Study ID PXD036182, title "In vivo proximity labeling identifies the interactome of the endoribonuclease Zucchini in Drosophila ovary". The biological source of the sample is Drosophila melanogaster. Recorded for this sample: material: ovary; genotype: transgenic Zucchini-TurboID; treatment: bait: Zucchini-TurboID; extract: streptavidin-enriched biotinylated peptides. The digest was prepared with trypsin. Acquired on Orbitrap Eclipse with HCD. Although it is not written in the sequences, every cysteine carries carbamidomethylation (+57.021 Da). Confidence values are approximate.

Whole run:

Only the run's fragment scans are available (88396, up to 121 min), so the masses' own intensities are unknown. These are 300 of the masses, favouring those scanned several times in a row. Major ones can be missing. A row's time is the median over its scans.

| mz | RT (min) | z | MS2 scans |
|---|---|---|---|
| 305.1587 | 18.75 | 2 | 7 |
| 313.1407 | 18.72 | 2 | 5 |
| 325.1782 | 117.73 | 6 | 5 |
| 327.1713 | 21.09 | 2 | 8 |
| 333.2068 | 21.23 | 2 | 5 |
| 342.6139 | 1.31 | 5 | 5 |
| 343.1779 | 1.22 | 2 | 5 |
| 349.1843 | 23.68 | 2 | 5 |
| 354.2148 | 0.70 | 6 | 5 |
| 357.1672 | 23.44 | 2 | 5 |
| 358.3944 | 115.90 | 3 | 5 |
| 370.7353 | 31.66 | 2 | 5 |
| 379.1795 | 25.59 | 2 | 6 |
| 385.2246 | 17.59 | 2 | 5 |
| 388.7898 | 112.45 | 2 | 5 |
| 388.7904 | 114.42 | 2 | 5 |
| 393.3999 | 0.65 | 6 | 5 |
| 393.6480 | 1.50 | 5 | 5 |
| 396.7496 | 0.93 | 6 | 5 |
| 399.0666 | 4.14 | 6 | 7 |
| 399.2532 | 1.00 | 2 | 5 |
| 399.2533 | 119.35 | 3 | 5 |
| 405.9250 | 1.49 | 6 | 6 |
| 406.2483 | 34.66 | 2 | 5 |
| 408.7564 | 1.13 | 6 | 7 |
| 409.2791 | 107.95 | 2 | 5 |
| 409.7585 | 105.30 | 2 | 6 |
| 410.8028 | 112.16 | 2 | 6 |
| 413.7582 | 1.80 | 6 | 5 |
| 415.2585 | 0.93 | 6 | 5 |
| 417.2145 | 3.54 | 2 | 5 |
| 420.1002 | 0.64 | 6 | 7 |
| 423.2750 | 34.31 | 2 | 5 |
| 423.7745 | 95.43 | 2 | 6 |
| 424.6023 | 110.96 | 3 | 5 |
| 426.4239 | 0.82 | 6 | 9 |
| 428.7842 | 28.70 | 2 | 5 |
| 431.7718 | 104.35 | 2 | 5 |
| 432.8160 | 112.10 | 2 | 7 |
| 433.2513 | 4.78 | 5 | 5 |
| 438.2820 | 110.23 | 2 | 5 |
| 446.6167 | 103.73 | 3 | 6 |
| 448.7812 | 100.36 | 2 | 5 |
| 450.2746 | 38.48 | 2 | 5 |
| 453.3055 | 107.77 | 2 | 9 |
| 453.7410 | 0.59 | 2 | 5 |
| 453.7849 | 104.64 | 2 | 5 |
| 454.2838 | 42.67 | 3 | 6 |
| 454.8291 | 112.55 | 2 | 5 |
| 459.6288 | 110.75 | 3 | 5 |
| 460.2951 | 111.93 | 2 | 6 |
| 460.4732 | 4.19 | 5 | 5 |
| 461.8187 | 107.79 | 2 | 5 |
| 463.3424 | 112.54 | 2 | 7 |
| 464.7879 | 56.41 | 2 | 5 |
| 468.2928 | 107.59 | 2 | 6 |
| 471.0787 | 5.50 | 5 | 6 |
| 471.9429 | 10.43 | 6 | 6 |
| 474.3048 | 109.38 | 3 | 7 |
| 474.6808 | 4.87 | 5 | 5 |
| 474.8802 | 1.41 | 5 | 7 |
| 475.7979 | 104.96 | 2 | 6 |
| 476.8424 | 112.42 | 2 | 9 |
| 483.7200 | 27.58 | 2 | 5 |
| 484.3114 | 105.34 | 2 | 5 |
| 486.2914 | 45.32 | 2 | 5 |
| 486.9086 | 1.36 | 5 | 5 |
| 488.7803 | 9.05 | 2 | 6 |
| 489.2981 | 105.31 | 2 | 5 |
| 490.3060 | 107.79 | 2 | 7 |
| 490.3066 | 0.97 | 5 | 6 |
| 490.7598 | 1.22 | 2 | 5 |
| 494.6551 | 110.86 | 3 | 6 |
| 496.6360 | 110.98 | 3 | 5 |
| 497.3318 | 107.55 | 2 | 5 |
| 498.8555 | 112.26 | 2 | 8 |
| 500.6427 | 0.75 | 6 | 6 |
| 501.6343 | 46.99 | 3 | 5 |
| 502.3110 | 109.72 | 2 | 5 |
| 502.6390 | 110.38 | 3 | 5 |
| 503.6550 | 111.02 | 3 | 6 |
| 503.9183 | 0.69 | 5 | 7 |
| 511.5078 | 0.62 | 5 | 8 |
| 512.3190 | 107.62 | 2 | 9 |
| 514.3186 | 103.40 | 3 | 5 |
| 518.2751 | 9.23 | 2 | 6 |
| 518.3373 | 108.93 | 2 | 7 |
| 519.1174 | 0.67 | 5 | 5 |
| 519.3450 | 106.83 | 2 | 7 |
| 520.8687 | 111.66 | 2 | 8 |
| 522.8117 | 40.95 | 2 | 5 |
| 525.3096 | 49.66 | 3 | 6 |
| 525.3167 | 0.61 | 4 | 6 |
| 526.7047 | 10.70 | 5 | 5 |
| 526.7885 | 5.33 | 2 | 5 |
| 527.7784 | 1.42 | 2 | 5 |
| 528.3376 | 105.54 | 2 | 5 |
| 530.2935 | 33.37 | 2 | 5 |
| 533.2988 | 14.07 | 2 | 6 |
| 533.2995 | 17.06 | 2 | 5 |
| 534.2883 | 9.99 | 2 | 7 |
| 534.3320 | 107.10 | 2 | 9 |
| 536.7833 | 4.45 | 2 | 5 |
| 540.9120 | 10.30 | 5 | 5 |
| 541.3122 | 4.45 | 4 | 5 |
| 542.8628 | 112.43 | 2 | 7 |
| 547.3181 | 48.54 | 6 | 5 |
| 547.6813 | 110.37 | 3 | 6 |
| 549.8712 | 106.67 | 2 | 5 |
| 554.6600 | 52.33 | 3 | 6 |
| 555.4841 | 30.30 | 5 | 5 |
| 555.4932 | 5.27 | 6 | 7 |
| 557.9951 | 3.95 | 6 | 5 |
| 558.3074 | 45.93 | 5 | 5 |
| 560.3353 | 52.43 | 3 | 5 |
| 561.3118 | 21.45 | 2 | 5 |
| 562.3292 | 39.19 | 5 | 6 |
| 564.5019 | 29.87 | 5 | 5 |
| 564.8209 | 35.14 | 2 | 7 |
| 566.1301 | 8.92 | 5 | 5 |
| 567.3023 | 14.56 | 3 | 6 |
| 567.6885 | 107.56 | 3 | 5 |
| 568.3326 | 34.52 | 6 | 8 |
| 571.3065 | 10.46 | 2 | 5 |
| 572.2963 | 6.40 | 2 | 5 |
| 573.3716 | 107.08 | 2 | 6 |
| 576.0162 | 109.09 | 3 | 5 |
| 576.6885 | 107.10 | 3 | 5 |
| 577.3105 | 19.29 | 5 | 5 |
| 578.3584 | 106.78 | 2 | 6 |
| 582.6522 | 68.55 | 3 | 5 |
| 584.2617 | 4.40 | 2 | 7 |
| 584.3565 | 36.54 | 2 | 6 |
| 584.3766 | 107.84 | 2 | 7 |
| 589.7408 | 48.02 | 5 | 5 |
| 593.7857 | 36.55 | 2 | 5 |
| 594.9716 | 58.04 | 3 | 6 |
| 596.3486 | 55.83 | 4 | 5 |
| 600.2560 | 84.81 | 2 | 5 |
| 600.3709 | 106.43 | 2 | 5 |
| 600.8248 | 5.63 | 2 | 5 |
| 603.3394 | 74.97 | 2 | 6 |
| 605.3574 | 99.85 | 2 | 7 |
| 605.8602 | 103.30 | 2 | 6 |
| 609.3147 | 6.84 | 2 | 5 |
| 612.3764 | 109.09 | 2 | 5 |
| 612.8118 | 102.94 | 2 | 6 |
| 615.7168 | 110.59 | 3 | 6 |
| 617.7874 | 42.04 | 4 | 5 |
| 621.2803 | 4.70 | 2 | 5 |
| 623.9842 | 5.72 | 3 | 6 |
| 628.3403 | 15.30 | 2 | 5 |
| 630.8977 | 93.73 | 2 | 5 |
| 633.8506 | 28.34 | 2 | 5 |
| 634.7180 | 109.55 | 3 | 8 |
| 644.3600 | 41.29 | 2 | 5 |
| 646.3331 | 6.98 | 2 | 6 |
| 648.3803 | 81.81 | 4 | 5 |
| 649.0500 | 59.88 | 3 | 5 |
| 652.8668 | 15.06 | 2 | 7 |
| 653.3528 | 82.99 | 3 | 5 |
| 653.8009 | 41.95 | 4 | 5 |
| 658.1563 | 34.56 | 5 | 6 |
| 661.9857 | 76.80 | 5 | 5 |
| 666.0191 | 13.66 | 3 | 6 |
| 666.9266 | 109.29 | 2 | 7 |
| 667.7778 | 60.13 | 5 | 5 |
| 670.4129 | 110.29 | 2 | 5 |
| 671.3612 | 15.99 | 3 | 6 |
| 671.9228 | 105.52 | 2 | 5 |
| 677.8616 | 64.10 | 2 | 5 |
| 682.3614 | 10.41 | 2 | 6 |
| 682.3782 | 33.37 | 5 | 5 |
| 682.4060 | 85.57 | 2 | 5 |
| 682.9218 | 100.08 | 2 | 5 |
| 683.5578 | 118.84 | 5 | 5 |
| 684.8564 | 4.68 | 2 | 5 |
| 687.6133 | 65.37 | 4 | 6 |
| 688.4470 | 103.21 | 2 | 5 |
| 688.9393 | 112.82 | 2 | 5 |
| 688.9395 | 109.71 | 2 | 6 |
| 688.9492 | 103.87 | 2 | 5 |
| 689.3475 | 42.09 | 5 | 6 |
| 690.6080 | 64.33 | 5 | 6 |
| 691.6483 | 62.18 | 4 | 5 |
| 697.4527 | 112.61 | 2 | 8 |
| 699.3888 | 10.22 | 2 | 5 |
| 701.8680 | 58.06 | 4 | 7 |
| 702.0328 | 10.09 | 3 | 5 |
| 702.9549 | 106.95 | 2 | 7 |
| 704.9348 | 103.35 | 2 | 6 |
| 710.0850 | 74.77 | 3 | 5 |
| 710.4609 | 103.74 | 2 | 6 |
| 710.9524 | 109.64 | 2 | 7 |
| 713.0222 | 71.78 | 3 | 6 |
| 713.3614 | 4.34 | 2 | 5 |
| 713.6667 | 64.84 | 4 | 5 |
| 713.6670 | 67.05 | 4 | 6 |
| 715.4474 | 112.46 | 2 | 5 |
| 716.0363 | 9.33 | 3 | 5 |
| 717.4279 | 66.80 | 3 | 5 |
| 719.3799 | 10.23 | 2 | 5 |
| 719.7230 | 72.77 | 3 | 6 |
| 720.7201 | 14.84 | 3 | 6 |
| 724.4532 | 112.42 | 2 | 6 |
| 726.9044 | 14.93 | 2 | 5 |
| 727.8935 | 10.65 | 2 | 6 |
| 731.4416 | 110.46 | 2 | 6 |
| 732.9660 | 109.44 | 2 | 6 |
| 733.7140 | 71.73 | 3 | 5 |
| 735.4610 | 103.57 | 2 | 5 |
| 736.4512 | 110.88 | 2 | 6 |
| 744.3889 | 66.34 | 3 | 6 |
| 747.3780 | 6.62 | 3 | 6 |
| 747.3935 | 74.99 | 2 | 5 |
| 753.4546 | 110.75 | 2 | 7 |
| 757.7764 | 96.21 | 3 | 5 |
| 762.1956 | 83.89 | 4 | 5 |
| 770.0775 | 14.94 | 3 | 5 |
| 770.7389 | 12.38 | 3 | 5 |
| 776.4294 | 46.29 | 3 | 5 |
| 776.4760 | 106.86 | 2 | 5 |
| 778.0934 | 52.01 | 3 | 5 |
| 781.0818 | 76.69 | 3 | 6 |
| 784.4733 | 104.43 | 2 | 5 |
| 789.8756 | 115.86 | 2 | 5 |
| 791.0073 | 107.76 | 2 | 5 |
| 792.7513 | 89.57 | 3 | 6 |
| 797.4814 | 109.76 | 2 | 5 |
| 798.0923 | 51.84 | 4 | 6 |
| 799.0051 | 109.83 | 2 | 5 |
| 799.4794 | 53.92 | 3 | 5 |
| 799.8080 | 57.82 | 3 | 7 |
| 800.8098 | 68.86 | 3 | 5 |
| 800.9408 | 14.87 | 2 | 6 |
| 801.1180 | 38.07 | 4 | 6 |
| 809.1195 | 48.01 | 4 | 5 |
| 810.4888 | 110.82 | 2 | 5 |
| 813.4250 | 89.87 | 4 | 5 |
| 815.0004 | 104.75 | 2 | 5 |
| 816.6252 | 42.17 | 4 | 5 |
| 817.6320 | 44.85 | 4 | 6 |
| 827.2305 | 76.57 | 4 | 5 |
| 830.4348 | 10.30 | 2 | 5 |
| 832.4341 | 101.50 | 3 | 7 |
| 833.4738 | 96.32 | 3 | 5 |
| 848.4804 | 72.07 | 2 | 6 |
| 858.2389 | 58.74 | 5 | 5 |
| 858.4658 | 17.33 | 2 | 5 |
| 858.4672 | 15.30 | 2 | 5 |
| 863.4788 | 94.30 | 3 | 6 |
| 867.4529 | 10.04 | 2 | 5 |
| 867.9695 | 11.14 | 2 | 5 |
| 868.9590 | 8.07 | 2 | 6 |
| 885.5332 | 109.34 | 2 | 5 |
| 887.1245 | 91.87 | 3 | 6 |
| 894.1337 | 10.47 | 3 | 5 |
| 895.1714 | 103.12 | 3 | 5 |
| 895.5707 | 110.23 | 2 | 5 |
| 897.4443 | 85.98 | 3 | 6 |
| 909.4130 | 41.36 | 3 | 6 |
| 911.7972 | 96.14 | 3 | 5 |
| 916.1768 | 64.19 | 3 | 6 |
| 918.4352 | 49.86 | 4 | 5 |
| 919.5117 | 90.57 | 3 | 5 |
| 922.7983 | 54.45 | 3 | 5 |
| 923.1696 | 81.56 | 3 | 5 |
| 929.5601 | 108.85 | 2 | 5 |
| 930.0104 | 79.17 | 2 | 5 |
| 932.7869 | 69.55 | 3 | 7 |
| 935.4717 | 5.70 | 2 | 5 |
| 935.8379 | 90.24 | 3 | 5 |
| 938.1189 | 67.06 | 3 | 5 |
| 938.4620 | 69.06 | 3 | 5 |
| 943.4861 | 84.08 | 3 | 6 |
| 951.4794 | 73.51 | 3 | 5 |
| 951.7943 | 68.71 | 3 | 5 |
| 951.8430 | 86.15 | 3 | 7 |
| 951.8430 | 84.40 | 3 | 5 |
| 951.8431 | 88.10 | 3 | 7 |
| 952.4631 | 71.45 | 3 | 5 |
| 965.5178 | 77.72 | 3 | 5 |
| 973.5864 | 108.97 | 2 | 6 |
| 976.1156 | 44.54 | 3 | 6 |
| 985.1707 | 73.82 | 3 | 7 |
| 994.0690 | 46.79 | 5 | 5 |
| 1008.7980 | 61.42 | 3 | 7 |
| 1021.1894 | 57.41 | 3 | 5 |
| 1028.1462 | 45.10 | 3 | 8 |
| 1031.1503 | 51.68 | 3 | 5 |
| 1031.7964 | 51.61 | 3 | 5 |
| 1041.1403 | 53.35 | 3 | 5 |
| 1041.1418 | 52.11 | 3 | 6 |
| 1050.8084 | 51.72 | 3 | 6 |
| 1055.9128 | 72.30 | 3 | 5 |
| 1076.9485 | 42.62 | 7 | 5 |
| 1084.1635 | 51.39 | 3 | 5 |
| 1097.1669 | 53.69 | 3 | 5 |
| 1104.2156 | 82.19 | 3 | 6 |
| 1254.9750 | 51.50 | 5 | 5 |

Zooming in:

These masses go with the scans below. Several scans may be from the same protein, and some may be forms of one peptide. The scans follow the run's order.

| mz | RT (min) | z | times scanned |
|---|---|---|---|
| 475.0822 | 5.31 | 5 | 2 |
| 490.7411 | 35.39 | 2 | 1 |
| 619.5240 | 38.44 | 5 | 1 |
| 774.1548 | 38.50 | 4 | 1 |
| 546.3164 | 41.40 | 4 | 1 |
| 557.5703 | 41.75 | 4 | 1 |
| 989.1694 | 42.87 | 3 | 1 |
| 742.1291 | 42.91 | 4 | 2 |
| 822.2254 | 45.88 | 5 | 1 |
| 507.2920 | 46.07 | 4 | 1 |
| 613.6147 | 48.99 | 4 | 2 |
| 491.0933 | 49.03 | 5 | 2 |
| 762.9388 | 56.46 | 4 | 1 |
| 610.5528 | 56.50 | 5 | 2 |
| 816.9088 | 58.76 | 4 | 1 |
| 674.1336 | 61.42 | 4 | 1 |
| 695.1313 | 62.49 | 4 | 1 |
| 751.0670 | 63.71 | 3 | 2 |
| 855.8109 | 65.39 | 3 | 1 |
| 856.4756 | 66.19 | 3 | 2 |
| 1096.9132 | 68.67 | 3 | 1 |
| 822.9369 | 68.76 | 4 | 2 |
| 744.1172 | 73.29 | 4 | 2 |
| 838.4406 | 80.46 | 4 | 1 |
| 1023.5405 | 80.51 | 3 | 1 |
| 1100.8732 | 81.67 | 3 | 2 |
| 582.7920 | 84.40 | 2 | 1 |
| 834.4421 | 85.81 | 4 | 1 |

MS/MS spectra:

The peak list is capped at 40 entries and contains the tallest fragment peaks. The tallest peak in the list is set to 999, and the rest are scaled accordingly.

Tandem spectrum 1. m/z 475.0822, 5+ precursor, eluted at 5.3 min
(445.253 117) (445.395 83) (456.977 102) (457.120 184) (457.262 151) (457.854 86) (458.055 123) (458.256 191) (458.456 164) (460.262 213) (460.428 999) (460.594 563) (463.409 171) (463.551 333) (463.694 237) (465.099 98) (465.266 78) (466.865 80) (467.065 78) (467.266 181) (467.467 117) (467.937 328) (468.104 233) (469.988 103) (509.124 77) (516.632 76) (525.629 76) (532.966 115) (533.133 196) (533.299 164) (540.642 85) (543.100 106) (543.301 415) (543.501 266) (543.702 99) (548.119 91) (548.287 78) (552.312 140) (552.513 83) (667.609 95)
Fragment ions: -
Proposed peptide: not identified

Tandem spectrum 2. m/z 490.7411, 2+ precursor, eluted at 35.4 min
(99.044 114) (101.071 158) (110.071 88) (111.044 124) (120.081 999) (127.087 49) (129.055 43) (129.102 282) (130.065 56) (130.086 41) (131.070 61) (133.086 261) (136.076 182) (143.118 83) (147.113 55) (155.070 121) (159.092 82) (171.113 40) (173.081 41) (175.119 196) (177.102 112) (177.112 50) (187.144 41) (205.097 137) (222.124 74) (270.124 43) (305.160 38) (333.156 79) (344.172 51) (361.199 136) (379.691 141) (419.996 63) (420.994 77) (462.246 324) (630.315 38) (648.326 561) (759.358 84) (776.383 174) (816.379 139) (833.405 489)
Fragment ions:
y(1)	175.119
y(2)	361.199
y(3)	462.246
y(4)	648.326
y(5)	776.383
y(6)	833.405
b(2)	205.097
b(3)	333.156
y(2)-NH3	344.172
y(4)-H2O	630.315
y(5)-NH3	759.358
y(5)-H2O 2+	379.691
y(6)-NH3	816.379
a(2)	177.102
a(3)	305.160
imm(Q)	101.071
imm(F)	120.081
imm(W)	159.092
Proposed peptide: FGQWTWR
Match probability: 99%

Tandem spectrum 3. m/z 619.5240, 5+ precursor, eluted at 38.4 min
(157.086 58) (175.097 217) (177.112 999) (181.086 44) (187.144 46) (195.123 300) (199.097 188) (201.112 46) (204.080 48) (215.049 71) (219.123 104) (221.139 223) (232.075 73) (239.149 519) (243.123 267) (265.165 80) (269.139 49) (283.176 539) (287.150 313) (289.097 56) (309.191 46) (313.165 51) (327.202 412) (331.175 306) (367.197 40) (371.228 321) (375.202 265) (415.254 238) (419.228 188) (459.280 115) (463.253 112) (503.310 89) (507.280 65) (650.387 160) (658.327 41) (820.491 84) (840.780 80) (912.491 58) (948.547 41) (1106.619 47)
Fragment ions:
y(5)	650.387
y(7)	820.491
y(9)	948.547
y(11)	1106.619
y(23) 3+	840.780
b(2)	232.075
b(3)	289.097
a(2)	204.080
Proposed peptide: ACGATIVNRTEELTEKDVGTGAGLFEVKK
Match probability: 90%

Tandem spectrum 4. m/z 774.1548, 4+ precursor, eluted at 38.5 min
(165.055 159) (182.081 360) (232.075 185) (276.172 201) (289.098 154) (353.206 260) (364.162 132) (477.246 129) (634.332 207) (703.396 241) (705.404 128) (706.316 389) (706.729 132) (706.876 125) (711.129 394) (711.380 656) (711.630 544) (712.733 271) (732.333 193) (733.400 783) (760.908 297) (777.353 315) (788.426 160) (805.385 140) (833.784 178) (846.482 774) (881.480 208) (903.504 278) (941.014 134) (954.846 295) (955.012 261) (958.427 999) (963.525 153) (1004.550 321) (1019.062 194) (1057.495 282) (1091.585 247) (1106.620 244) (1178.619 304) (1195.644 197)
Same neutral mass as scan 3, in a different charge state and at about the same time. Shared peaks include that scan's b(2), b(3) and y(11).
Fragment ions:
y(11)	1106.620
y(27) 3+	954.846
b(2)	232.075
b(3)	289.098
Proposed peptide: ACGATIVNRTEELTEKDVGTGAGLFEVKK
Match probability: 60%

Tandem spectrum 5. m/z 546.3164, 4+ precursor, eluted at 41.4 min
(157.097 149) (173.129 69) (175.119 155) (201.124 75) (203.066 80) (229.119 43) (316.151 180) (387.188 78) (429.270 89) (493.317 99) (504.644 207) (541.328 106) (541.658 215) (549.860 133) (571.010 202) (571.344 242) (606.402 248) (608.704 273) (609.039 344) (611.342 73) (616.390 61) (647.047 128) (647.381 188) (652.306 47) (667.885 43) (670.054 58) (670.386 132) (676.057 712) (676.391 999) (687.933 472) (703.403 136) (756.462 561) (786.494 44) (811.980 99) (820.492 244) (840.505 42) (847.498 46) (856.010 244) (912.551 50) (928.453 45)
Fragment ions:
y(1)	175.119
y(5)	616.390
y(7)	786.494
y(8) 2+	429.270
y(9) 2+	493.317
y(10) 2+	549.860
y(11) 2+	606.402
y(12) 2+	687.933
y(13) 2+	756.462
y(13) 3+	504.644
y(14) 2+	820.492
y(15) 2+	856.010
y(15) 3+	571.010
y(16) 2+	912.551
y(16) 3+	608.704
y(17) 3+	647.047
y(18) 3+	676.057
b(2)	157.097
b(19) 3+	670.054
y(8)-NH3	840.505
y(14)-NH3 2+	811.980
y(15)-NH3 2+	847.498
int DL-CO	201.124
int SD	203.066
int DL	229.119
int SDL	316.151
int SDLA	387.188
y(15) 3+ isotope	571.344
y(16) 3+ isotope	609.039
y(17) 3+ isotope	647.381
b(19) 3+ isotope	670.386
y(18) 3+ isotope	676.391
Proposed peptide: GVSDLAQHYLLKAGITAIRR
Match probability: 99%

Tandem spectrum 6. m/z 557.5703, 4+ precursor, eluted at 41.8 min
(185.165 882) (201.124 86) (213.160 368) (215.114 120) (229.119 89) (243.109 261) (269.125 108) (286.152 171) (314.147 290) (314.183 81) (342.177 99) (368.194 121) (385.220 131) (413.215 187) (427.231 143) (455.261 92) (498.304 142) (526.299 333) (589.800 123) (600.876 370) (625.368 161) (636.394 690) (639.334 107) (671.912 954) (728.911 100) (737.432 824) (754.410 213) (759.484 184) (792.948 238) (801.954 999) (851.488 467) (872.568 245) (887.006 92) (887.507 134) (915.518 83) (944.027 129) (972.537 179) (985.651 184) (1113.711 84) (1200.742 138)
Fragment ions:
y(6)	759.484
y(7)	872.568
y(8)	985.651
y(9)	1113.711
y(10)	1200.742
y(10) 2+	600.876
y(11) 2+	636.394
y(12) 2+	671.912
y(13) 2+	737.432
y(14) 2+	801.954
y(15) 2+	851.488
y(16) 2+	887.006
y(17) 2+	915.518
y(18) 2+	944.027
y(19) 2+	972.537
b(2)	213.160
b(6)	455.261
b(7)	526.299
b(8)	625.368
b(9)	754.410
y(14)-H2O 2+	792.948
a(2)	185.165
a(7)	498.304
int VE-CO	201.124
int VE	229.119
int AGGG	243.109
y(16) 2+ isotope	887.507
Proposed peptide: LVAGGGAVEMAASQLLTRKQVK
Match probability: 99%

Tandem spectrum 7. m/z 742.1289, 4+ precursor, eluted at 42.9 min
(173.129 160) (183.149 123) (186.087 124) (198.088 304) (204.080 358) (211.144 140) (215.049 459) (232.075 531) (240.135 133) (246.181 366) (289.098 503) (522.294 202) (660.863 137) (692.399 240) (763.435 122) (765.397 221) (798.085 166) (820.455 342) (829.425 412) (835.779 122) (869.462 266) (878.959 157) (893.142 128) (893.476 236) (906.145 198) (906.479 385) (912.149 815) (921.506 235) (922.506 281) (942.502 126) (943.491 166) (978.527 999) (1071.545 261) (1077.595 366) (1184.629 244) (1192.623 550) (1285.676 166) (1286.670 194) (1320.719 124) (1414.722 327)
Relative to scan 3, the neutral mass is about 128.10 Da lighter. Recurring here: that scan's b(2) and b(3). Shifted by that mass, divided by the ion's charge: scan 3's y(5) to 522.294 (y(4) here), y(7) to 692.399 (y(6) here), y(9) to 820.455 (y(8) here), y(11) to 978.527 (y(10) here), y(23) 3+ to 798.085 (y(22) 3+ here).
Fragment ions:
y(2)	246.181
y(4)	522.294
y(6)	692.399
y(7)	763.435
y(8)	820.455
y(9)	921.506
y(10)	978.527
y(11)	1077.595
y(12)	1192.623
y(13)	1320.719
y(13) 2+	660.863
y(22) 3+	798.085
y(23) 3+	835.779
y(24) 3+	869.462
y(25) 3+	893.142
y(26) 3+	912.149
b(2)	232.075
b(3)	289.098
a(2)	204.080
int GAG	186.087
y(25) 3+ isotope	893.476
Proposed peptide: ACGATIVNRTEELTEKDVGTGAGLFEVK
Match probability: 99%

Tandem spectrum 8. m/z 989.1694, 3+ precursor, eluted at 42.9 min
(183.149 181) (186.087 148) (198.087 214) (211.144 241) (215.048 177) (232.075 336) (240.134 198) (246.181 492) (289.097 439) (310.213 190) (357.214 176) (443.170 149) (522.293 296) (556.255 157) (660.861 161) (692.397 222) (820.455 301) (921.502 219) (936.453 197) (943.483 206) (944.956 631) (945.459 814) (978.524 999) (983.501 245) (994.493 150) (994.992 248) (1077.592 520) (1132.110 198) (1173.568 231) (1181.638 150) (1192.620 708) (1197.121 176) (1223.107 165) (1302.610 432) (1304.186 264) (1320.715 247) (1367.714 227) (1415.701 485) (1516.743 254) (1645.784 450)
The same neutral mass as scan 7, in a different charge state and at about the same time. The peaks in common include scan 7's y(6), y(8), y(9), y(10), y(11), y(12), y(13) and y(13) 2+.
Fragment ions:
y(2)	246.181
y(4)	522.293
y(6)	692.397
y(8)	820.455
y(9)	921.502
y(10)	978.524
y(11)	1077.592
y(12)	1192.620
y(13)	1320.715
y(13) 2+	660.861
y(26) 2+	1367.714
b(2)	232.075
b(3)	289.097
b(9)	943.483
b(11)	1173.568
b(12)	1302.610
b(13)	1415.701
b(14)	1516.743
b(15)	1645.784
b(17) 2+	944.956
b(18) 2+	994.493
y(3)-H2O	357.214
b(5)-H2O	443.170
b(6)-H2O	556.255
p-NH3 3+	983.501
int GAG	186.087
b(17) 2+ isotope	945.459
b(18) 2+ isotope	994.992
Proposed peptide: ACGATIVNRTEELTEKDVGTGAGLFEVK
Match probability: 99%

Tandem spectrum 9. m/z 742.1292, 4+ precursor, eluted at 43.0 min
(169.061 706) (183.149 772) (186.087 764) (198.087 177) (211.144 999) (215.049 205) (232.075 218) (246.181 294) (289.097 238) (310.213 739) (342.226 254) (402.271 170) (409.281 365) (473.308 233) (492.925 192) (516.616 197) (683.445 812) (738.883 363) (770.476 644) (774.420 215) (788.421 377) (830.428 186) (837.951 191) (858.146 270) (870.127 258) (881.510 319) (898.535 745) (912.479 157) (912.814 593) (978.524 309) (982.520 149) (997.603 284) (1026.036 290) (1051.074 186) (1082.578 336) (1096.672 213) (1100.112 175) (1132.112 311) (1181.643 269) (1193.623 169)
Same precursor as scan 7 and at about the same time. Recurring here: that scan's b(2), b(3), y(2) and y(10).
Fragment ions:
y(2)	246.181
y(10)	978.524
b(2)	232.075
b(3)	289.097
Proposed peptide: ACGATIVNRTEELTEKDVGTGAGLFEVK
Match probability: 60%

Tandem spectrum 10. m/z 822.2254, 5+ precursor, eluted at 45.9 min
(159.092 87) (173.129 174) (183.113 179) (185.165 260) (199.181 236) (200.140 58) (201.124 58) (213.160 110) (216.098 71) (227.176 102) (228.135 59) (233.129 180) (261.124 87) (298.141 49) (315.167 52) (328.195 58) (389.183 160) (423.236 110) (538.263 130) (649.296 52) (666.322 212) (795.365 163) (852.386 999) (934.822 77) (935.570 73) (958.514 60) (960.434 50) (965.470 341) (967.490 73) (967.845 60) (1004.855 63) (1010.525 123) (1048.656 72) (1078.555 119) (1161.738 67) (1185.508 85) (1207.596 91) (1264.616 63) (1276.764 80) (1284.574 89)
Fragment ions:
y(3)	423.236
y(4)	538.263
y(5)	666.322
y(6)	795.365
y(7)	852.386
y(8)	965.470
y(9)	1078.555
y(10)	1207.596
b(2)	227.176
b(8)	935.570
b(9)	1048.656
b(10)	1161.738
b(11)	1276.764
b(26) 3+	1010.525
y(4)-NH3 2+	261.124
y(5)-NH3	649.296
y(6)-H2O 2+	389.183
a(2)	199.181
int SL-CO	173.129
int SL-H2O	183.113
int IV-CO	185.165
int SL	201.124
int IV	213.160
int SQ	216.098
int KGE	315.167
Proposed peptide: LIENPRIVLLDCSLEYKKGESQTNVEIIGEQDFTR
Match probability: 90%

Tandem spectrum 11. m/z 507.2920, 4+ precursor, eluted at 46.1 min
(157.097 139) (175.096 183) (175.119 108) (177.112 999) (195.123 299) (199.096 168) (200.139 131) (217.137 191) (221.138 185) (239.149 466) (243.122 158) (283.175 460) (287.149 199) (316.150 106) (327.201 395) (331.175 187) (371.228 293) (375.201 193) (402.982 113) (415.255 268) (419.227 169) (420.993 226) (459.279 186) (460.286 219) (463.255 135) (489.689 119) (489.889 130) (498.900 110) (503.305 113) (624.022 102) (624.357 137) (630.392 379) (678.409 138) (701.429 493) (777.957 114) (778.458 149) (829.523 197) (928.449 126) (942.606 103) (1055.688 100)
Compared with scan 5, this peptide measures about 156.10 Da lighter. Shared peaks include scan 5's b(2) and y(1). Shifted by that mass, divided by the ion's charge: that scan's y(5) to 460.286 (y(4) here), y(7) to 630.392 (y(6) here), y(13) 2+ to 678.409 (y(12) 2+ here), y(15) 2+ to 777.957 (y(14) 2+ here), y(18) 3+ to 624.022 (y(17) 3+ here).
Fragment ions:
y(1)	175.119
y(4)	460.286
y(6)	630.392
y(7)	701.429
y(8)	829.523
y(9)	942.606
y(10)	1055.688
y(12) 2+	678.409
y(14) 2+	777.957
y(17) 3+	624.022
b(2)	157.097
int SDL	316.150
y(17) 3+ isotope	624.357
y(14) 2+ isotope	778.458
Proposed peptide: GVSDLAQHYLLKAGITAIR
Match probability: 99%

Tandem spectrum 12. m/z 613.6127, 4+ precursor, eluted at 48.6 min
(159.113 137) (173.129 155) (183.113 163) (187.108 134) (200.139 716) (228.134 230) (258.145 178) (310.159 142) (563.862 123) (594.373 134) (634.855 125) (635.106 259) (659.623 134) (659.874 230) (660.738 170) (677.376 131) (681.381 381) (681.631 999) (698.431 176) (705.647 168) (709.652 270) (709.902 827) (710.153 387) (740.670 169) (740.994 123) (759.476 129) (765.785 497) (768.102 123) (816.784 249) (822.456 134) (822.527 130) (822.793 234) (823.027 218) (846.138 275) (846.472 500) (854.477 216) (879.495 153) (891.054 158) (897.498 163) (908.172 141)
Relative to scan 5, this peptide measures about 269.19 Da heavier. Moved by the same mass, divided by the ion's charge: scan 5's y(8) 2+ to 563.862 (y(10) 2+ here), y(11) 2+ to 740.994 (y(13) 2+ here), y(12) 2+ to 822.527 (y(14) 2+ here), y(13) 2+ to 891.054 (y(15) 2+ here), y(13) 3+ to 594.373 (y(15) 3+ here).
Fragment ions:
y(10) 2+	563.862
y(13) 2+	740.994
y(14) 2+	822.527
y(15) 2+	891.054
y(15) 3+	594.373
y(17) 3+	660.738
y(18) 3+	698.431
y(20) 3+	765.785
y(14) 2+ isotope	823.027
Proposed peptide: GVSDLAQHYLLKAGITAIRRLR
Match probability: 90%

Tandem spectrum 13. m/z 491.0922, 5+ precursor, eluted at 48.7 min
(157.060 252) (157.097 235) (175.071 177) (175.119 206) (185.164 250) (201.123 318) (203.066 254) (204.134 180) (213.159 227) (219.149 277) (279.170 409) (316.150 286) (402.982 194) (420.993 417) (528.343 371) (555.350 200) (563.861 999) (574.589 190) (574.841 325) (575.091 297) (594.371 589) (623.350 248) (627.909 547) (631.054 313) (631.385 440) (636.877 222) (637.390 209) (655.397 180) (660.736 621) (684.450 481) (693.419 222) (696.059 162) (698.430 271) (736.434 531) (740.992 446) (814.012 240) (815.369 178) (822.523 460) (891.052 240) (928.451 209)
Same neutral mass as scan 12, in a different charge state and at about the same time. Shared peaks include that scan's y(10) 2+, y(13) 2+, y(14) 2+, y(15) 2+, y(15) 3+, y(17) 3+ and y(18) 3+.
Fragment ions:
y(1)	175.119
y(9) 2+	528.343
y(10) 2+	563.861
y(11) 2+	627.909
y(12) 2+	684.450
y(13) 2+	740.992
y(14) 2+	822.523
y(15) 2+	891.052
y(15) 3+	594.371
y(17) 3+	660.736
y(18) 3+	698.430
b(2)	157.097
y(10)-NH3 2+	555.350
y(14)-NH3 2+	814.012
int SD-CO	175.071
int SD	203.066
int SDL	316.150
Proposed peptide: GVSDLAQHYLLKAGITAIRRLR
Match probability: 99%

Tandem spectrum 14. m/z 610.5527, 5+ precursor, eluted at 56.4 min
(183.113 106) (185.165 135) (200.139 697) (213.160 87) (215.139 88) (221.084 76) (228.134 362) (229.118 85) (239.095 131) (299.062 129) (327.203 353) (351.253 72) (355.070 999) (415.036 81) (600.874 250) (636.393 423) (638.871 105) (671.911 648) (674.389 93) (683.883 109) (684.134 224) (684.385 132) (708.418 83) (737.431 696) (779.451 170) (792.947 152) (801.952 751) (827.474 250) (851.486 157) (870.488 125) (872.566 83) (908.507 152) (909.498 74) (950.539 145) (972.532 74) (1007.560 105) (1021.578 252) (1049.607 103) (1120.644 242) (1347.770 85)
Against scan 6, this peptide measures about 821.48 Da heavier. Shared peaks include that scan's y(7), y(10) 2+, y(11) 2+, y(12) 2+, y(13) 2+, y(14) 2+, y(15) 2+ and y(19) 2+. Shifted by that mass: scan 6's b(7) to 1347.770 (b(14) here).
Fragment ions:
y(7)	872.566
y(10) 2+	600.874
y(11) 2+	636.393
y(12) 2+	671.911
y(13) 2+	737.431
y(14) 2+	801.952
y(15) 2+	851.486
y(19) 2+	972.532
y(24) 3+	827.474
y(25) 3+	870.488
b(2)	228.134
b(3)	327.203
b(13) 2+	638.871
b(14)	1347.770
b(14) 2+	674.389
y(14)-H2O 2+	792.947
a(2)	200.139
int LV-CO	185.165
int LV	213.160
int LT	215.139
int VE	229.118
Proposed peptide: NLVLEPRLVAGGGAVEMAASQLLTRKQVK
Match probability: 90%

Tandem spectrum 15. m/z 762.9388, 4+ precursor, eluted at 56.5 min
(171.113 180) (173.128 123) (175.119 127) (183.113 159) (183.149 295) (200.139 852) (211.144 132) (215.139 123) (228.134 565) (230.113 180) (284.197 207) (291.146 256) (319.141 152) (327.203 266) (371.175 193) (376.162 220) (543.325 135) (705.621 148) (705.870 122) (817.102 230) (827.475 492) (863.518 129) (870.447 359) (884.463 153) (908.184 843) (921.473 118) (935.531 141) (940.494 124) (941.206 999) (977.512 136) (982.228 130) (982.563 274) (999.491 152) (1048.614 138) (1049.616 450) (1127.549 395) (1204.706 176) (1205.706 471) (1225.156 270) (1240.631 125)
The same neutral mass as scan 14, at another charge and at about the same time. Shared peaks include scan 14's b(2), b(3) and y(24) 3+.
Fragment ions:
y(24) 3+	827.475
y(26) 3+	908.184
y(27) 3+	941.206
b(2)	228.134
b(3)	327.203
a(2)	200.139
int AAS	230.113
int LVA	284.197
Proposed peptide: NLVLEPRLVAGGGAVEMAASQLLTRKQVK
Match probability: 60%

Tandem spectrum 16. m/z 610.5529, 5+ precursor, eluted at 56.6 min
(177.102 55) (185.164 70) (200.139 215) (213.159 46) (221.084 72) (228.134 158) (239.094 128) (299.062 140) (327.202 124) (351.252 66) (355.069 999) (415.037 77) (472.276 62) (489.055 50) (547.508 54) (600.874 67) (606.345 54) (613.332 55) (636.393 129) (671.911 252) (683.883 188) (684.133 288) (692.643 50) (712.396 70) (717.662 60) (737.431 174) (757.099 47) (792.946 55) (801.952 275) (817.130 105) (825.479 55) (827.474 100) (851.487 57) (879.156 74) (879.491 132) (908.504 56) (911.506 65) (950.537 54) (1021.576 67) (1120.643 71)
Same precursor as scan 14 and at about the same time. Shared peaks include scan 14's b(3), y(10) 2+, y(11) 2+, y(12) 2+, y(13) 2+, y(14) 2+, y(15) 2+ and y(24) 3+.
Fragment ions:
y(10) 2+	600.874
y(11) 2+	636.393
y(12) 2+	671.911
y(13) 2+	737.431
y(14) 2+	801.952
y(15) 2+	851.487
y(24) 3+	827.474
b(2)	228.134
b(3)	327.202
y(14)-H2O 2+	792.946
a(2)	200.139
Proposed peptide: NLVLEPRLVAGGGAVEMAASQLLTRKQVK
Match probability: 90%

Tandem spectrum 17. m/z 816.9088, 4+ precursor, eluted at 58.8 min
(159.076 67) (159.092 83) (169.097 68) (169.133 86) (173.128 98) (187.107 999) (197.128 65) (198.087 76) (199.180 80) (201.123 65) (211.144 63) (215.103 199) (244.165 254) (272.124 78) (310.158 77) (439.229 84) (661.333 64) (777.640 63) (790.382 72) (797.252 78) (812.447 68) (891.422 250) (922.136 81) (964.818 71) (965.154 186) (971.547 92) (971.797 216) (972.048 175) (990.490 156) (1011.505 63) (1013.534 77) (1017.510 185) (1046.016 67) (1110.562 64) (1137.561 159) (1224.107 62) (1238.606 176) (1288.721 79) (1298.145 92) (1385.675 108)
Fragment ions:
y(2)	244.165
y(3) 2+	187.107
y(5)	661.333
y(6)	790.382
y(7)	891.422
y(8)	990.490
y(9)	1137.561
y(10)	1238.606
y(11)	1385.675
y(17) 2+	1046.016
y(20) 2+	1224.107
y(23) 3+	922.136
y(27) 3+	1017.510
b(2)	215.103
b(3)	272.124
int GT	159.076
int VT-CO	173.128
int VT	201.123
Proposed peptide: DVGTGAGLFEVKKIGDEYFTFVTECKEPK
Match probability: 99%

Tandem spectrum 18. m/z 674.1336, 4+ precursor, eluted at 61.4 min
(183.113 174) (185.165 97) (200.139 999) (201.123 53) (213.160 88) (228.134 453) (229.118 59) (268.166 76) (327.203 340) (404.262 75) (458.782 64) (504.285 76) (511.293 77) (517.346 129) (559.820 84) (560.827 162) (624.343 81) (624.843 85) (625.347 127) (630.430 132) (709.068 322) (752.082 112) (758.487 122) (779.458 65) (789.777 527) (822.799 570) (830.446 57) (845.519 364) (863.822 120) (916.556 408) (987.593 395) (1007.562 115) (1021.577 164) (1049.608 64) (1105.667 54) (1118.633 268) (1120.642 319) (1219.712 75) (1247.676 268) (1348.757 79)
Against scan 14, the neutral mass is about 355.22 Da lighter. The peaks in common include scan 14's b(2) and b(3). Moved by the same mass, divided by the ion's charge: that scan's y(7) to 517.346 (y(4) here), y(11) 2+ to 458.782 (y(8) 2+ here), y(13) 2+ to 559.820 (y(10) 2+ here), y(14) 2+ to 624.343 (y(11) 2+ here), y(24) 3+ to 709.068 (y(21) 3+ here).
Fragment ions:
y(3)	404.262
y(4)	517.346
y(5)	630.430
y(6)	758.487
y(7)	845.519
y(8)	916.556
y(8) 2+	458.782
y(9)	987.593
y(10)	1118.633
y(10) 2+	559.820
y(11)	1247.676
y(11) 2+	624.343
y(17) 2+	830.446
y(21) 3+	709.068
y(22) 3+	752.082
y(23) 3+	789.777
y(24) 3+	822.799
b(2)	228.134
b(3)	327.203
b(10)	1105.667
b(12)	1219.712
a(2)	200.139
int LV-CO	185.165
int VE-CO	201.123
int LV	213.160
int VE	229.118
y(11) 2+ isotope	624.843
y(11) 2+ 2nd isotope	625.347
Proposed peptide: NLVLEPRLVAGGGAVEMAASQLLTRK
Match probability: 99%

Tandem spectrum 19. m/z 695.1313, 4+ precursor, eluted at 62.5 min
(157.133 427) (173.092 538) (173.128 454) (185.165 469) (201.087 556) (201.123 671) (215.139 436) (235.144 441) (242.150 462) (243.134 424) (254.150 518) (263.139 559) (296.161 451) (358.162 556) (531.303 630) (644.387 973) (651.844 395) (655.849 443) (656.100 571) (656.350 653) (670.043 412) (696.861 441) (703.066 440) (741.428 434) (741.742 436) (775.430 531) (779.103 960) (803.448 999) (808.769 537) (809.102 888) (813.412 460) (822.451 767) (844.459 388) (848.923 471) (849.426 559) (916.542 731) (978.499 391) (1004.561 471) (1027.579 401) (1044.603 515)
Fragment ions:
y(8)	916.542
y(9)	1044.603
y(18) 2+	1004.561
y(18) 3+	670.043
y(19) 3+	703.066
y(21) 3+	779.103
b(2)	201.087
y(2)-NH3	201.123
y(9)-NH3	1027.579
b(3)-H2O	296.161
a(2)	173.092
int LED	358.162
Proposed peptide: EALEDIVGHLQSQLSIQLDVKDKAK
Match probability: 90%

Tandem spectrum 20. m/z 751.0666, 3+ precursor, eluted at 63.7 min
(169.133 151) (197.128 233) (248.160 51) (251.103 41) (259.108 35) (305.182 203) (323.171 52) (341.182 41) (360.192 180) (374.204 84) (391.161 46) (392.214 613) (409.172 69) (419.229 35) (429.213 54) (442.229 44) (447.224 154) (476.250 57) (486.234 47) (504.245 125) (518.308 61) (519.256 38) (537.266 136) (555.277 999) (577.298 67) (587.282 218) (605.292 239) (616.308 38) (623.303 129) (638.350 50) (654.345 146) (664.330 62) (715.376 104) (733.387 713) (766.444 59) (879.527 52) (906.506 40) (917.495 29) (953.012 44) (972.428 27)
Fragment ions:
y(6)	638.350
y(7)	766.444
y(8)	879.527
y(17) 2+	906.506
b(8)	972.428
b(2)-H2O	259.108
Proposed peptide: (ac)-SFYTSKTDVTSILKTFSGVK
Match probability: 90%

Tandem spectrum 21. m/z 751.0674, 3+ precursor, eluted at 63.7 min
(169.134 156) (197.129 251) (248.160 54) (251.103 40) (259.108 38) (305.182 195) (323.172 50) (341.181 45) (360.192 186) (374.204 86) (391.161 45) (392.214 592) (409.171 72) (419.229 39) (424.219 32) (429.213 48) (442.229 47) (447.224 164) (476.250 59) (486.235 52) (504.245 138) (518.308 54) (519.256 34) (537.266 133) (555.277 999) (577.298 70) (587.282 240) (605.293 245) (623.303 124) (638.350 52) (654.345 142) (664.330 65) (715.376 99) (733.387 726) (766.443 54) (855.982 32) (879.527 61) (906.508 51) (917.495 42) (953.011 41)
The same precursor as scan 20 and at about the same time. Shared peaks include that scan's y(6), y(7), y(8) and y(17) 2+.
Fragment ions:
y(6)	638.350
y(7)	766.443
y(8)	879.527
y(16) 2+	855.982
y(17) 2+	906.508
b(2)-H2O	259.108
Proposed peptide: (ac)-SFYTSKTDVTSILKTFSGVK
Match probability: 90%

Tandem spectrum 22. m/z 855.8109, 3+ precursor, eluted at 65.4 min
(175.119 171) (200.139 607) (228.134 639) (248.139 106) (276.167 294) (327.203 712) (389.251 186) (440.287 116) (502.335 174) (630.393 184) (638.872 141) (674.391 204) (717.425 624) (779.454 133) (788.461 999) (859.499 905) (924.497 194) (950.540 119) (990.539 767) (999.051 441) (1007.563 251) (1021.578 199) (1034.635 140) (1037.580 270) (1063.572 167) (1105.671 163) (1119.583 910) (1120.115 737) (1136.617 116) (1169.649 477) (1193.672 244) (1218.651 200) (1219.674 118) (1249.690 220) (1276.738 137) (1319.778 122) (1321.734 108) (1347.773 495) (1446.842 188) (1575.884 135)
Relative to scan 18, this peptide measures about 128.09 Da lighter. The peaks in common include that scan's b(2), b(3) and b(10). Moved by the same mass: that scan's y(3) to 276.167 (y(2) here), y(4) to 389.251 (y(3) here), y(5) to 502.335 (y(4) here), y(6) to 630.393 (y(5) here), y(7) to 717.425 (y(6) here).
Fragment ions:
y(1)	175.119
y(2)	276.167
y(3)	389.251
y(4)	502.335
y(5)	630.393
y(6)	717.425
y(7)	788.461
y(8)	859.499
y(9)	990.539
y(10)	1119.583
y(11)	1218.651
y(20) 2+	999.051
y(21) 2+	1063.572
y(22) 2+	1120.115
y(23) 2+	1169.649
b(2)	228.134
b(3)	327.203
b(4)	440.287
b(9)	1034.635
b(10)	1105.671
b(13)	1276.738
b(13) 2+	638.872
b(14)	1347.773
b(14) 2+	674.391
b(15)	1446.842
b(16)	1575.884
b(23)-H2O 2+	1136.617
a(2)	200.139
a(14)	1319.778
Proposed peptide: NLVLEPRLVAGGGAVEMAASQLLTR
Match probability: 99%
Probable co-eluting peptide: INYQGVLYAGLMLTR/2 at m/z 856.46, with y(8) 924.497, y(9) 1037.580, y(11) 1193.672, y(12) 1321.734

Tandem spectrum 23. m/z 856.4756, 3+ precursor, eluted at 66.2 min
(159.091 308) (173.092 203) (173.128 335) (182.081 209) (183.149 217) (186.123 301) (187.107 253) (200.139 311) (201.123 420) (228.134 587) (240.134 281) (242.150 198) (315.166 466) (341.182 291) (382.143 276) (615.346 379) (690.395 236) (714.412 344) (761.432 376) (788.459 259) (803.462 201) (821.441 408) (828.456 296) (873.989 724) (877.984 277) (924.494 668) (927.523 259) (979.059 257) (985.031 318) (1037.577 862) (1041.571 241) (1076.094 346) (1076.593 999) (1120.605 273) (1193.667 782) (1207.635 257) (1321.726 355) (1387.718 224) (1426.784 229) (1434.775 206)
Fragment ions:
y(22) 2+	1120.605
b(2)	228.134
b(16) 2+	788.459
y(3)-H2O 2+	186.123
a(2)	200.139
Proposed peptide: NLVLEPRLVAGGGAVEMAASQ(deam)LLTR at M+1
Match probability: 25%
Could also be: NLVLEPRLVAGGGAVEMAASQLLTR at M+2 - 10%; TIINM(ox)QPGLISLIMQHLTRNTR at M+1 - 5%

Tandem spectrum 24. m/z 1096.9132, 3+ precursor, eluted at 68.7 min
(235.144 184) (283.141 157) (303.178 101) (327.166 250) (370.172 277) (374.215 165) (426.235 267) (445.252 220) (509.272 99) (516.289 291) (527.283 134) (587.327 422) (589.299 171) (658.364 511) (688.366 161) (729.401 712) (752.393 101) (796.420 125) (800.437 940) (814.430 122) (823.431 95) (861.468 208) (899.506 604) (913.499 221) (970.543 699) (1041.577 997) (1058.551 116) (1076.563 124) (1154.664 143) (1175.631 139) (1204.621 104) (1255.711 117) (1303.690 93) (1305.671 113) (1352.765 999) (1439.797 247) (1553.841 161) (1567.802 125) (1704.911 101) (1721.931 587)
Fragment ions:
y(3)	303.178
y(4)	374.215
y(5)	445.252
y(6)	516.289
y(7)	587.327
y(8)	658.364
y(9)	729.401
y(10)	800.437
y(11)	899.506
y(12)	970.543
y(13)	1041.577
y(14)	1154.664
y(15)	1255.711
y(16)	1352.765
y(17)	1439.797
y(18)	1553.841
y(20)	1721.931
y(20) 2+	861.468
b(6)	589.299
b(7)	688.366
b(11)	1076.563
b(12)	1175.631
b(13)	1303.690
b(15)	1567.802
y(20)-NH3	1704.911
b(11)-H2O	1058.551
a(2)	235.144
int PAN	283.141
int PSAA	327.166
int PANS	370.172
int PSAAV	426.235
int PSAAVT	527.283
Proposed peptide: YVPSAAVTSSLVQYTPANSPTIAAVAAAAAAAAGR
Match probability: 99%

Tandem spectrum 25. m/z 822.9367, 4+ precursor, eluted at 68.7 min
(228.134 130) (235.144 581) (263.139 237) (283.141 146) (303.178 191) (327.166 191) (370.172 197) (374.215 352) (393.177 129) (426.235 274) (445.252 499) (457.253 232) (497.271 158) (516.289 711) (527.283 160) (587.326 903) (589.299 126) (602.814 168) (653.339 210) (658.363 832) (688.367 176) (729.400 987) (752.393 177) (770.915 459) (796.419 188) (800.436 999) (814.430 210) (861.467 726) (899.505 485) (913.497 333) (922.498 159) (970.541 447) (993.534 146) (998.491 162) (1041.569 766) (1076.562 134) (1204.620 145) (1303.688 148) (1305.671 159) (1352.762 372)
Same neutral mass as scan 24, in a different charge state and at about the same time. Shared peaks include scan 24's y(7), y(8), y(9), y(10), y(11), y(12), y(16) and y(20) 2+.
Fragment ions:
y(3)	303.178
y(4)	374.215
y(5)	445.252
y(6)	516.289
y(7)	587.326
y(8)	658.363
y(9)	729.400
y(10)	800.436
y(11)	899.505
y(12)	970.541
y(16)	1352.762
y(20) 2+	861.467
b(2)	263.139
b(6)	589.299
b(7)	688.367
b(11)	1076.562
b(13)	1303.688
a(2)	235.144
int VQ	228.134
int PAN	283.141
int PSAA	327.166
int PANS	370.172
int QYT	393.177
int PSAAV	426.235
int PSAAVT	527.283
Proposed peptide: YVPSAAVTSSLVQYTPANSPTIAAVAAAAAAAAGR
Match probability: 98%

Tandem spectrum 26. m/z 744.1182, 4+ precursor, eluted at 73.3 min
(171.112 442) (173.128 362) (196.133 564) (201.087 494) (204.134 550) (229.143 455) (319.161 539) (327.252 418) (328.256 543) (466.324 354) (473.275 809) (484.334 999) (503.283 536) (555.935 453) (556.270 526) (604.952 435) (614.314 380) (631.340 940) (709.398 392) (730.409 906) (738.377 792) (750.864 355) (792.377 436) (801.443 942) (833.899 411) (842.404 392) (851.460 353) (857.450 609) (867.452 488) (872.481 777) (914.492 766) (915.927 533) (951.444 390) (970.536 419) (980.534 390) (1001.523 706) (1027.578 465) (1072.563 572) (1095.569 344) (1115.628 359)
Fragment ions: -
Proposed peptide: no peptide assigned

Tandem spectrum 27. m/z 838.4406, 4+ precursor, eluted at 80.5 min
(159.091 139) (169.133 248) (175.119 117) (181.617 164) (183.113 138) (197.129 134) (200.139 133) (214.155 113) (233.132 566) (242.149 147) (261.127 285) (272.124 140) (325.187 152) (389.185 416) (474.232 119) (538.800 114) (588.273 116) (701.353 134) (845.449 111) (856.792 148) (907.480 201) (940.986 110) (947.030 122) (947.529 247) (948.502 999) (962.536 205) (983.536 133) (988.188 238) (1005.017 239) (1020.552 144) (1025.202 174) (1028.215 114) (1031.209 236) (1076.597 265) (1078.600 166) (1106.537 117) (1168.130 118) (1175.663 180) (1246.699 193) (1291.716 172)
Fragment ions:
y(8)	948.502
y(9)	1076.597
y(9) 2+	538.800
y(10)	1175.663
y(11)	1246.699
y(23) 3+	907.480
y(25) 3+	988.188
b(2)	261.127
b(3)	389.185
b(2)-CH4SO	197.129
b(3)-CH4SO	325.187
a(2)	233.132
int LQ-CO	214.155
int LQ	242.149
Proposed peptide: M(ox)LQIEEEFVQRICADIIAVKPDLVFTEK
Match probability: 90%

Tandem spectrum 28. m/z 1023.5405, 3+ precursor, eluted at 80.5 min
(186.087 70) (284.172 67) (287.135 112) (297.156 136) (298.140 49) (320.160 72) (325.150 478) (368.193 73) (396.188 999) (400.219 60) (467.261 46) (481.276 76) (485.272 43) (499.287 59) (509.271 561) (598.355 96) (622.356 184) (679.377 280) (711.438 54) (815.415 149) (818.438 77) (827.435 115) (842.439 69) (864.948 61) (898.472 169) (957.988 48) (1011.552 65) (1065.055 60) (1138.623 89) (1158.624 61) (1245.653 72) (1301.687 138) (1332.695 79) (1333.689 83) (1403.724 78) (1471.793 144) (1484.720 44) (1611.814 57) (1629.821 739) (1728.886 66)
Fragment ions:
y(2)	284.172
y(8)	827.435
y(9)	898.472
y(10)	1011.552
y(11)	1158.624
y(12)	1245.653
y(13)	1332.695
y(14)	1403.724
y(16)	1629.821
y(16) 2+	815.415
y(17)	1728.886
y(17) 2+	864.948
b(3)	325.150
b(4)	396.188
b(5)	509.271
b(6)	622.356
b(7)	679.377
b(8)	842.439
y(16)-H2O	1611.814
a(3)	297.156
a(4)	368.193
a(5)	481.276
int GQ	186.087
int TGQ	287.135
int PEA	298.140
int GYV	320.160
int LTGQ	400.219
y(13) isotope	1333.689
Proposed peptide: (pyro)-QNVALLGYVLTGQVPEASSFLASNSAALHK
Match probability: 99%

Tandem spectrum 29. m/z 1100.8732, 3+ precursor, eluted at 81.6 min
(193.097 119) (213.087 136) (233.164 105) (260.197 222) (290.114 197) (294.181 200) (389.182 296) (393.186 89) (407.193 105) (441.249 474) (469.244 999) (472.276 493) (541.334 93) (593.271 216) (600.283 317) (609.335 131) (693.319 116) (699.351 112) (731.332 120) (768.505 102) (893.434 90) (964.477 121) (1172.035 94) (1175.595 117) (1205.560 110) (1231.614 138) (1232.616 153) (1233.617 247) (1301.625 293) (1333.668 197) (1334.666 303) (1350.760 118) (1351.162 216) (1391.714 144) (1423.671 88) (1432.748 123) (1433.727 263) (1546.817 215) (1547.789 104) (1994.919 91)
Fragment ions:
y(2)	260.197
y(4)	472.276
y(5)	609.335
y(22) 2+	1301.625
y(23) 2+	1351.162
b(4)	469.244
b(5)	600.283
b(6)	699.351
a(3)	294.181
a(4)	441.249
Proposed peptide: (pyro)-QPIFMVAATLRPETMYGQTNCWLHPDIK
Match probability: 60%

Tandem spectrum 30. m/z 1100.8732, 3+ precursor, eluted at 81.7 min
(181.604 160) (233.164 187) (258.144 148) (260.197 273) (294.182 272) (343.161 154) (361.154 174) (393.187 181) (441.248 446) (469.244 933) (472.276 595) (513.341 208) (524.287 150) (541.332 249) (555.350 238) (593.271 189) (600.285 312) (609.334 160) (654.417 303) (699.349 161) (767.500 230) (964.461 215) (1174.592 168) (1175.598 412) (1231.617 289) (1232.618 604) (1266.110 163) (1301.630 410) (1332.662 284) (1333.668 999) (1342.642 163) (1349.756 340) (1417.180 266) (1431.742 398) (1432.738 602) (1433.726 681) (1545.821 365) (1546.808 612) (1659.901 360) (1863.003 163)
Fragment ions:
y(2)	260.197
y(4)	472.276
y(5)	609.334
y(21) 2+	1266.110
y(22) 2+	1301.630
b(4)	469.244
b(5)	600.285
b(6)	699.349
y(23)-NH3 2+	1342.642
a(3)	294.182
a(4)	441.248
Proposed peptide: (pyro)-QPIFMVAATLRPETMYGQTNCWLHPDIK
Match probability: 90%

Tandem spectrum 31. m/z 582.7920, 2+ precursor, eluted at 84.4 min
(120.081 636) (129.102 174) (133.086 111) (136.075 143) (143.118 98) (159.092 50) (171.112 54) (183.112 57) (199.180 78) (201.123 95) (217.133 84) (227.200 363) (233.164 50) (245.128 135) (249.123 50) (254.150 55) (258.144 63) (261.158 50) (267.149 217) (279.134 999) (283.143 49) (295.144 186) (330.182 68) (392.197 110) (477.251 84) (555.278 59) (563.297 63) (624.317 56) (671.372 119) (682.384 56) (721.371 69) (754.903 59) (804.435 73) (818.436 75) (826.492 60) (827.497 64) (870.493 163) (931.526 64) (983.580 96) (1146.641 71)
Fragment ions:
y(2)	279.134
b(2)	295.144
b(4)-H2O	477.251
b(5)-H2O	624.317
b(6)-H2O	721.371
a(2)	267.149
int VT-H2O	183.112
int VT	201.123
int FP-CO	217.133
int FP	245.128
int TF	249.123
int FPF	392.197
imm(F)	120.081
imm(Y)	136.075
Proposed peptide: FFVTFPFPY
Match probability: 40%

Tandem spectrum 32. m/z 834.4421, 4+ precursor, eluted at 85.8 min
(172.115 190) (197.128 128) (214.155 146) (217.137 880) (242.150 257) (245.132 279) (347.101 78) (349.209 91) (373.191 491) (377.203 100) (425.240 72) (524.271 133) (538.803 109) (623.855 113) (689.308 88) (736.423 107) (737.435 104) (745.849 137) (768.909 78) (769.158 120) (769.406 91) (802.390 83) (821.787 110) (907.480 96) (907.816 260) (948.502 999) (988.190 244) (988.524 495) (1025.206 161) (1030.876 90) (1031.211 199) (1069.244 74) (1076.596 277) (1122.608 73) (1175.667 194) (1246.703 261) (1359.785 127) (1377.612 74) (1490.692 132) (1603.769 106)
Against scan 27, this peptide measures about 15.99 Da lighter. The peaks in common include scan 27's y(8), y(9), y(9) 2+, y(10), y(11), y(23) 3+ and y(25) 3+. Moved by the same mass: that scan's b(2) to 245.132, b(3) to 373.191.
Fragment ions:
y(3)	377.203
y(4)	524.271
y(6)	736.423
y(8)	948.502
y(9)	1076.596
y(9) 2+	538.803
y(10)	1175.667
y(11)	1246.703
y(11) 2+	623.855
y(12)	1359.785
y(23) 3+	907.480
y(25) 3+	988.190
y(26) 3+	1030.876
b(2)	245.132
b(3)	373.191
a(2)	217.137
int LQ-CO	214.155
int LQ	242.150
int CAD	347.101
int PDLV	425.240
y(23) 3+ isotope	907.816
y(25) 3+ isotope	988.524
y(26) 3+ isotope	1031.211
Proposed peptide: MLQIEEEFVQRICADIIAVKPDLVFTEK
Match probability: 90%

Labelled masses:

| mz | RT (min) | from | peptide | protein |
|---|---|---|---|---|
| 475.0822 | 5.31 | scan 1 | not assigned | - |
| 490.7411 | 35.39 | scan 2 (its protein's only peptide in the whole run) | FGQWTWR | Nucleolar protein 16 (Q8MZ24) (rests on one peptide) |
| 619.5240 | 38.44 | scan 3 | ACGATIVNRTEELTEKDVGTGAGLFEVKK | CCT3 |
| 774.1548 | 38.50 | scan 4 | ACGATIVNRTEELTEKDVGTGAGLFEVKK (uncertain) | CCT3, if the peptide is right |
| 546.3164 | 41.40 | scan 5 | GVSDLAQHYLLKAGITAIRR | CCT3 |
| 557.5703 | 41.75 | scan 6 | LVAGGGAVEMAASQLLTRKQVK | CCT3 |
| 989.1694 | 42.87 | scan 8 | ACGATIVNRTEELTEKDVGTGAGLFEVK | CCT3 |
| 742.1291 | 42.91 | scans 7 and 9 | ACGATIVNRTEELTEKDVGTGAGLFEVK | CCT3 |
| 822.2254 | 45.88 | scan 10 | LIENPRIVLLDCSLEYKKGESQTNVEIIGEQDFTR | CCT3 |
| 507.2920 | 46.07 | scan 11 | GVSDLAQHYLLKAGITAIR | CCT3 |
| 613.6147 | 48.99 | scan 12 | GVSDLAQHYLLKAGITAIRRLR | CCT3 |
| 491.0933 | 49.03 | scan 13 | GVSDLAQHYLLKAGITAIRRLR | CCT3 |
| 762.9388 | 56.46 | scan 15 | NLVLEPRLVAGGGAVEMAASQLLTRKQVK (uncertain) | CCT3, if the peptide is right |
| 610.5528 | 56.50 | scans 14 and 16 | NLVLEPRLVAGGGAVEMAASQLLTRKQVK | CCT3 |
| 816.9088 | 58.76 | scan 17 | DVGTGAGLFEVKKIGDEYFTFVTECKEPK | CCT3 |
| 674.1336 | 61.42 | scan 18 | NLVLEPRLVAGGGAVEMAASQLLTRK | CCT3 |
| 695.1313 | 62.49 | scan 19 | EALEDIVGHLQSQLSIQLDVKDKAK | CCT3 |
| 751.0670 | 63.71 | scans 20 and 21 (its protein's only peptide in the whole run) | (ac)-SFYTSKTDVTSILKTFSGVK | Tif-IA (rests on one peptide) |
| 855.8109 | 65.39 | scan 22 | NLVLEPRLVAGGGAVEMAASQLLTR | CCT3 |
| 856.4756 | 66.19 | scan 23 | NLVLEPRLVAGGGAVEMAASQ(deam)LLTR at M+1 (only a guess) | CCT3, if the peptide is right |
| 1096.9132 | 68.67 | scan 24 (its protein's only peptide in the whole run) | YVPSAAVTSSLVQYTPANSPTIAAVAAAAAAAAGR | mahe (rests on one peptide) |
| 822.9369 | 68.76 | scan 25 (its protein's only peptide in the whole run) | YVPSAAVTSSLVQYTPANSPTIAAVAAAAAAAAGR | mahe (rests on one peptide) |
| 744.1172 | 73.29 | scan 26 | not assigned | - |
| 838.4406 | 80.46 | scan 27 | M(ox)LQIEEEFVQRICADIIAVKPDLVFTEK | CCT3 |
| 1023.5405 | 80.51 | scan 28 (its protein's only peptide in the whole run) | (pyro)-QNVALLGYVLTGQVPEASSFLASNSAALHK | LD24471p (O77477) (rests on one peptide) |
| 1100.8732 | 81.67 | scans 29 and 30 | (pyro)-QPIFMVAATLRPETMYGQTNCWLHPDIK | LeuRS |
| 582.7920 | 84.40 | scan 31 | FFVTFPFPY (only a guess) | LeuRS, if the peptide is right |
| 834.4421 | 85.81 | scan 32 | MLQIEEEFVQRICADIIAVKPDLVFTEK | CCT3 |

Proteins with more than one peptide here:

- Scans 3, 5, 6, 7, 8, 10, 11, 12, 13, 14, 16, 17, 18, 19, 22, 27 and 32: 13 peptides of T-complex protein 1 subunit gamma (CCT3, P48605). These scans cover residues 129-153, 234-318, 328-372 and 402-430 of its 544 residues. Scans 4, 9, 15 and 23 may belong here too.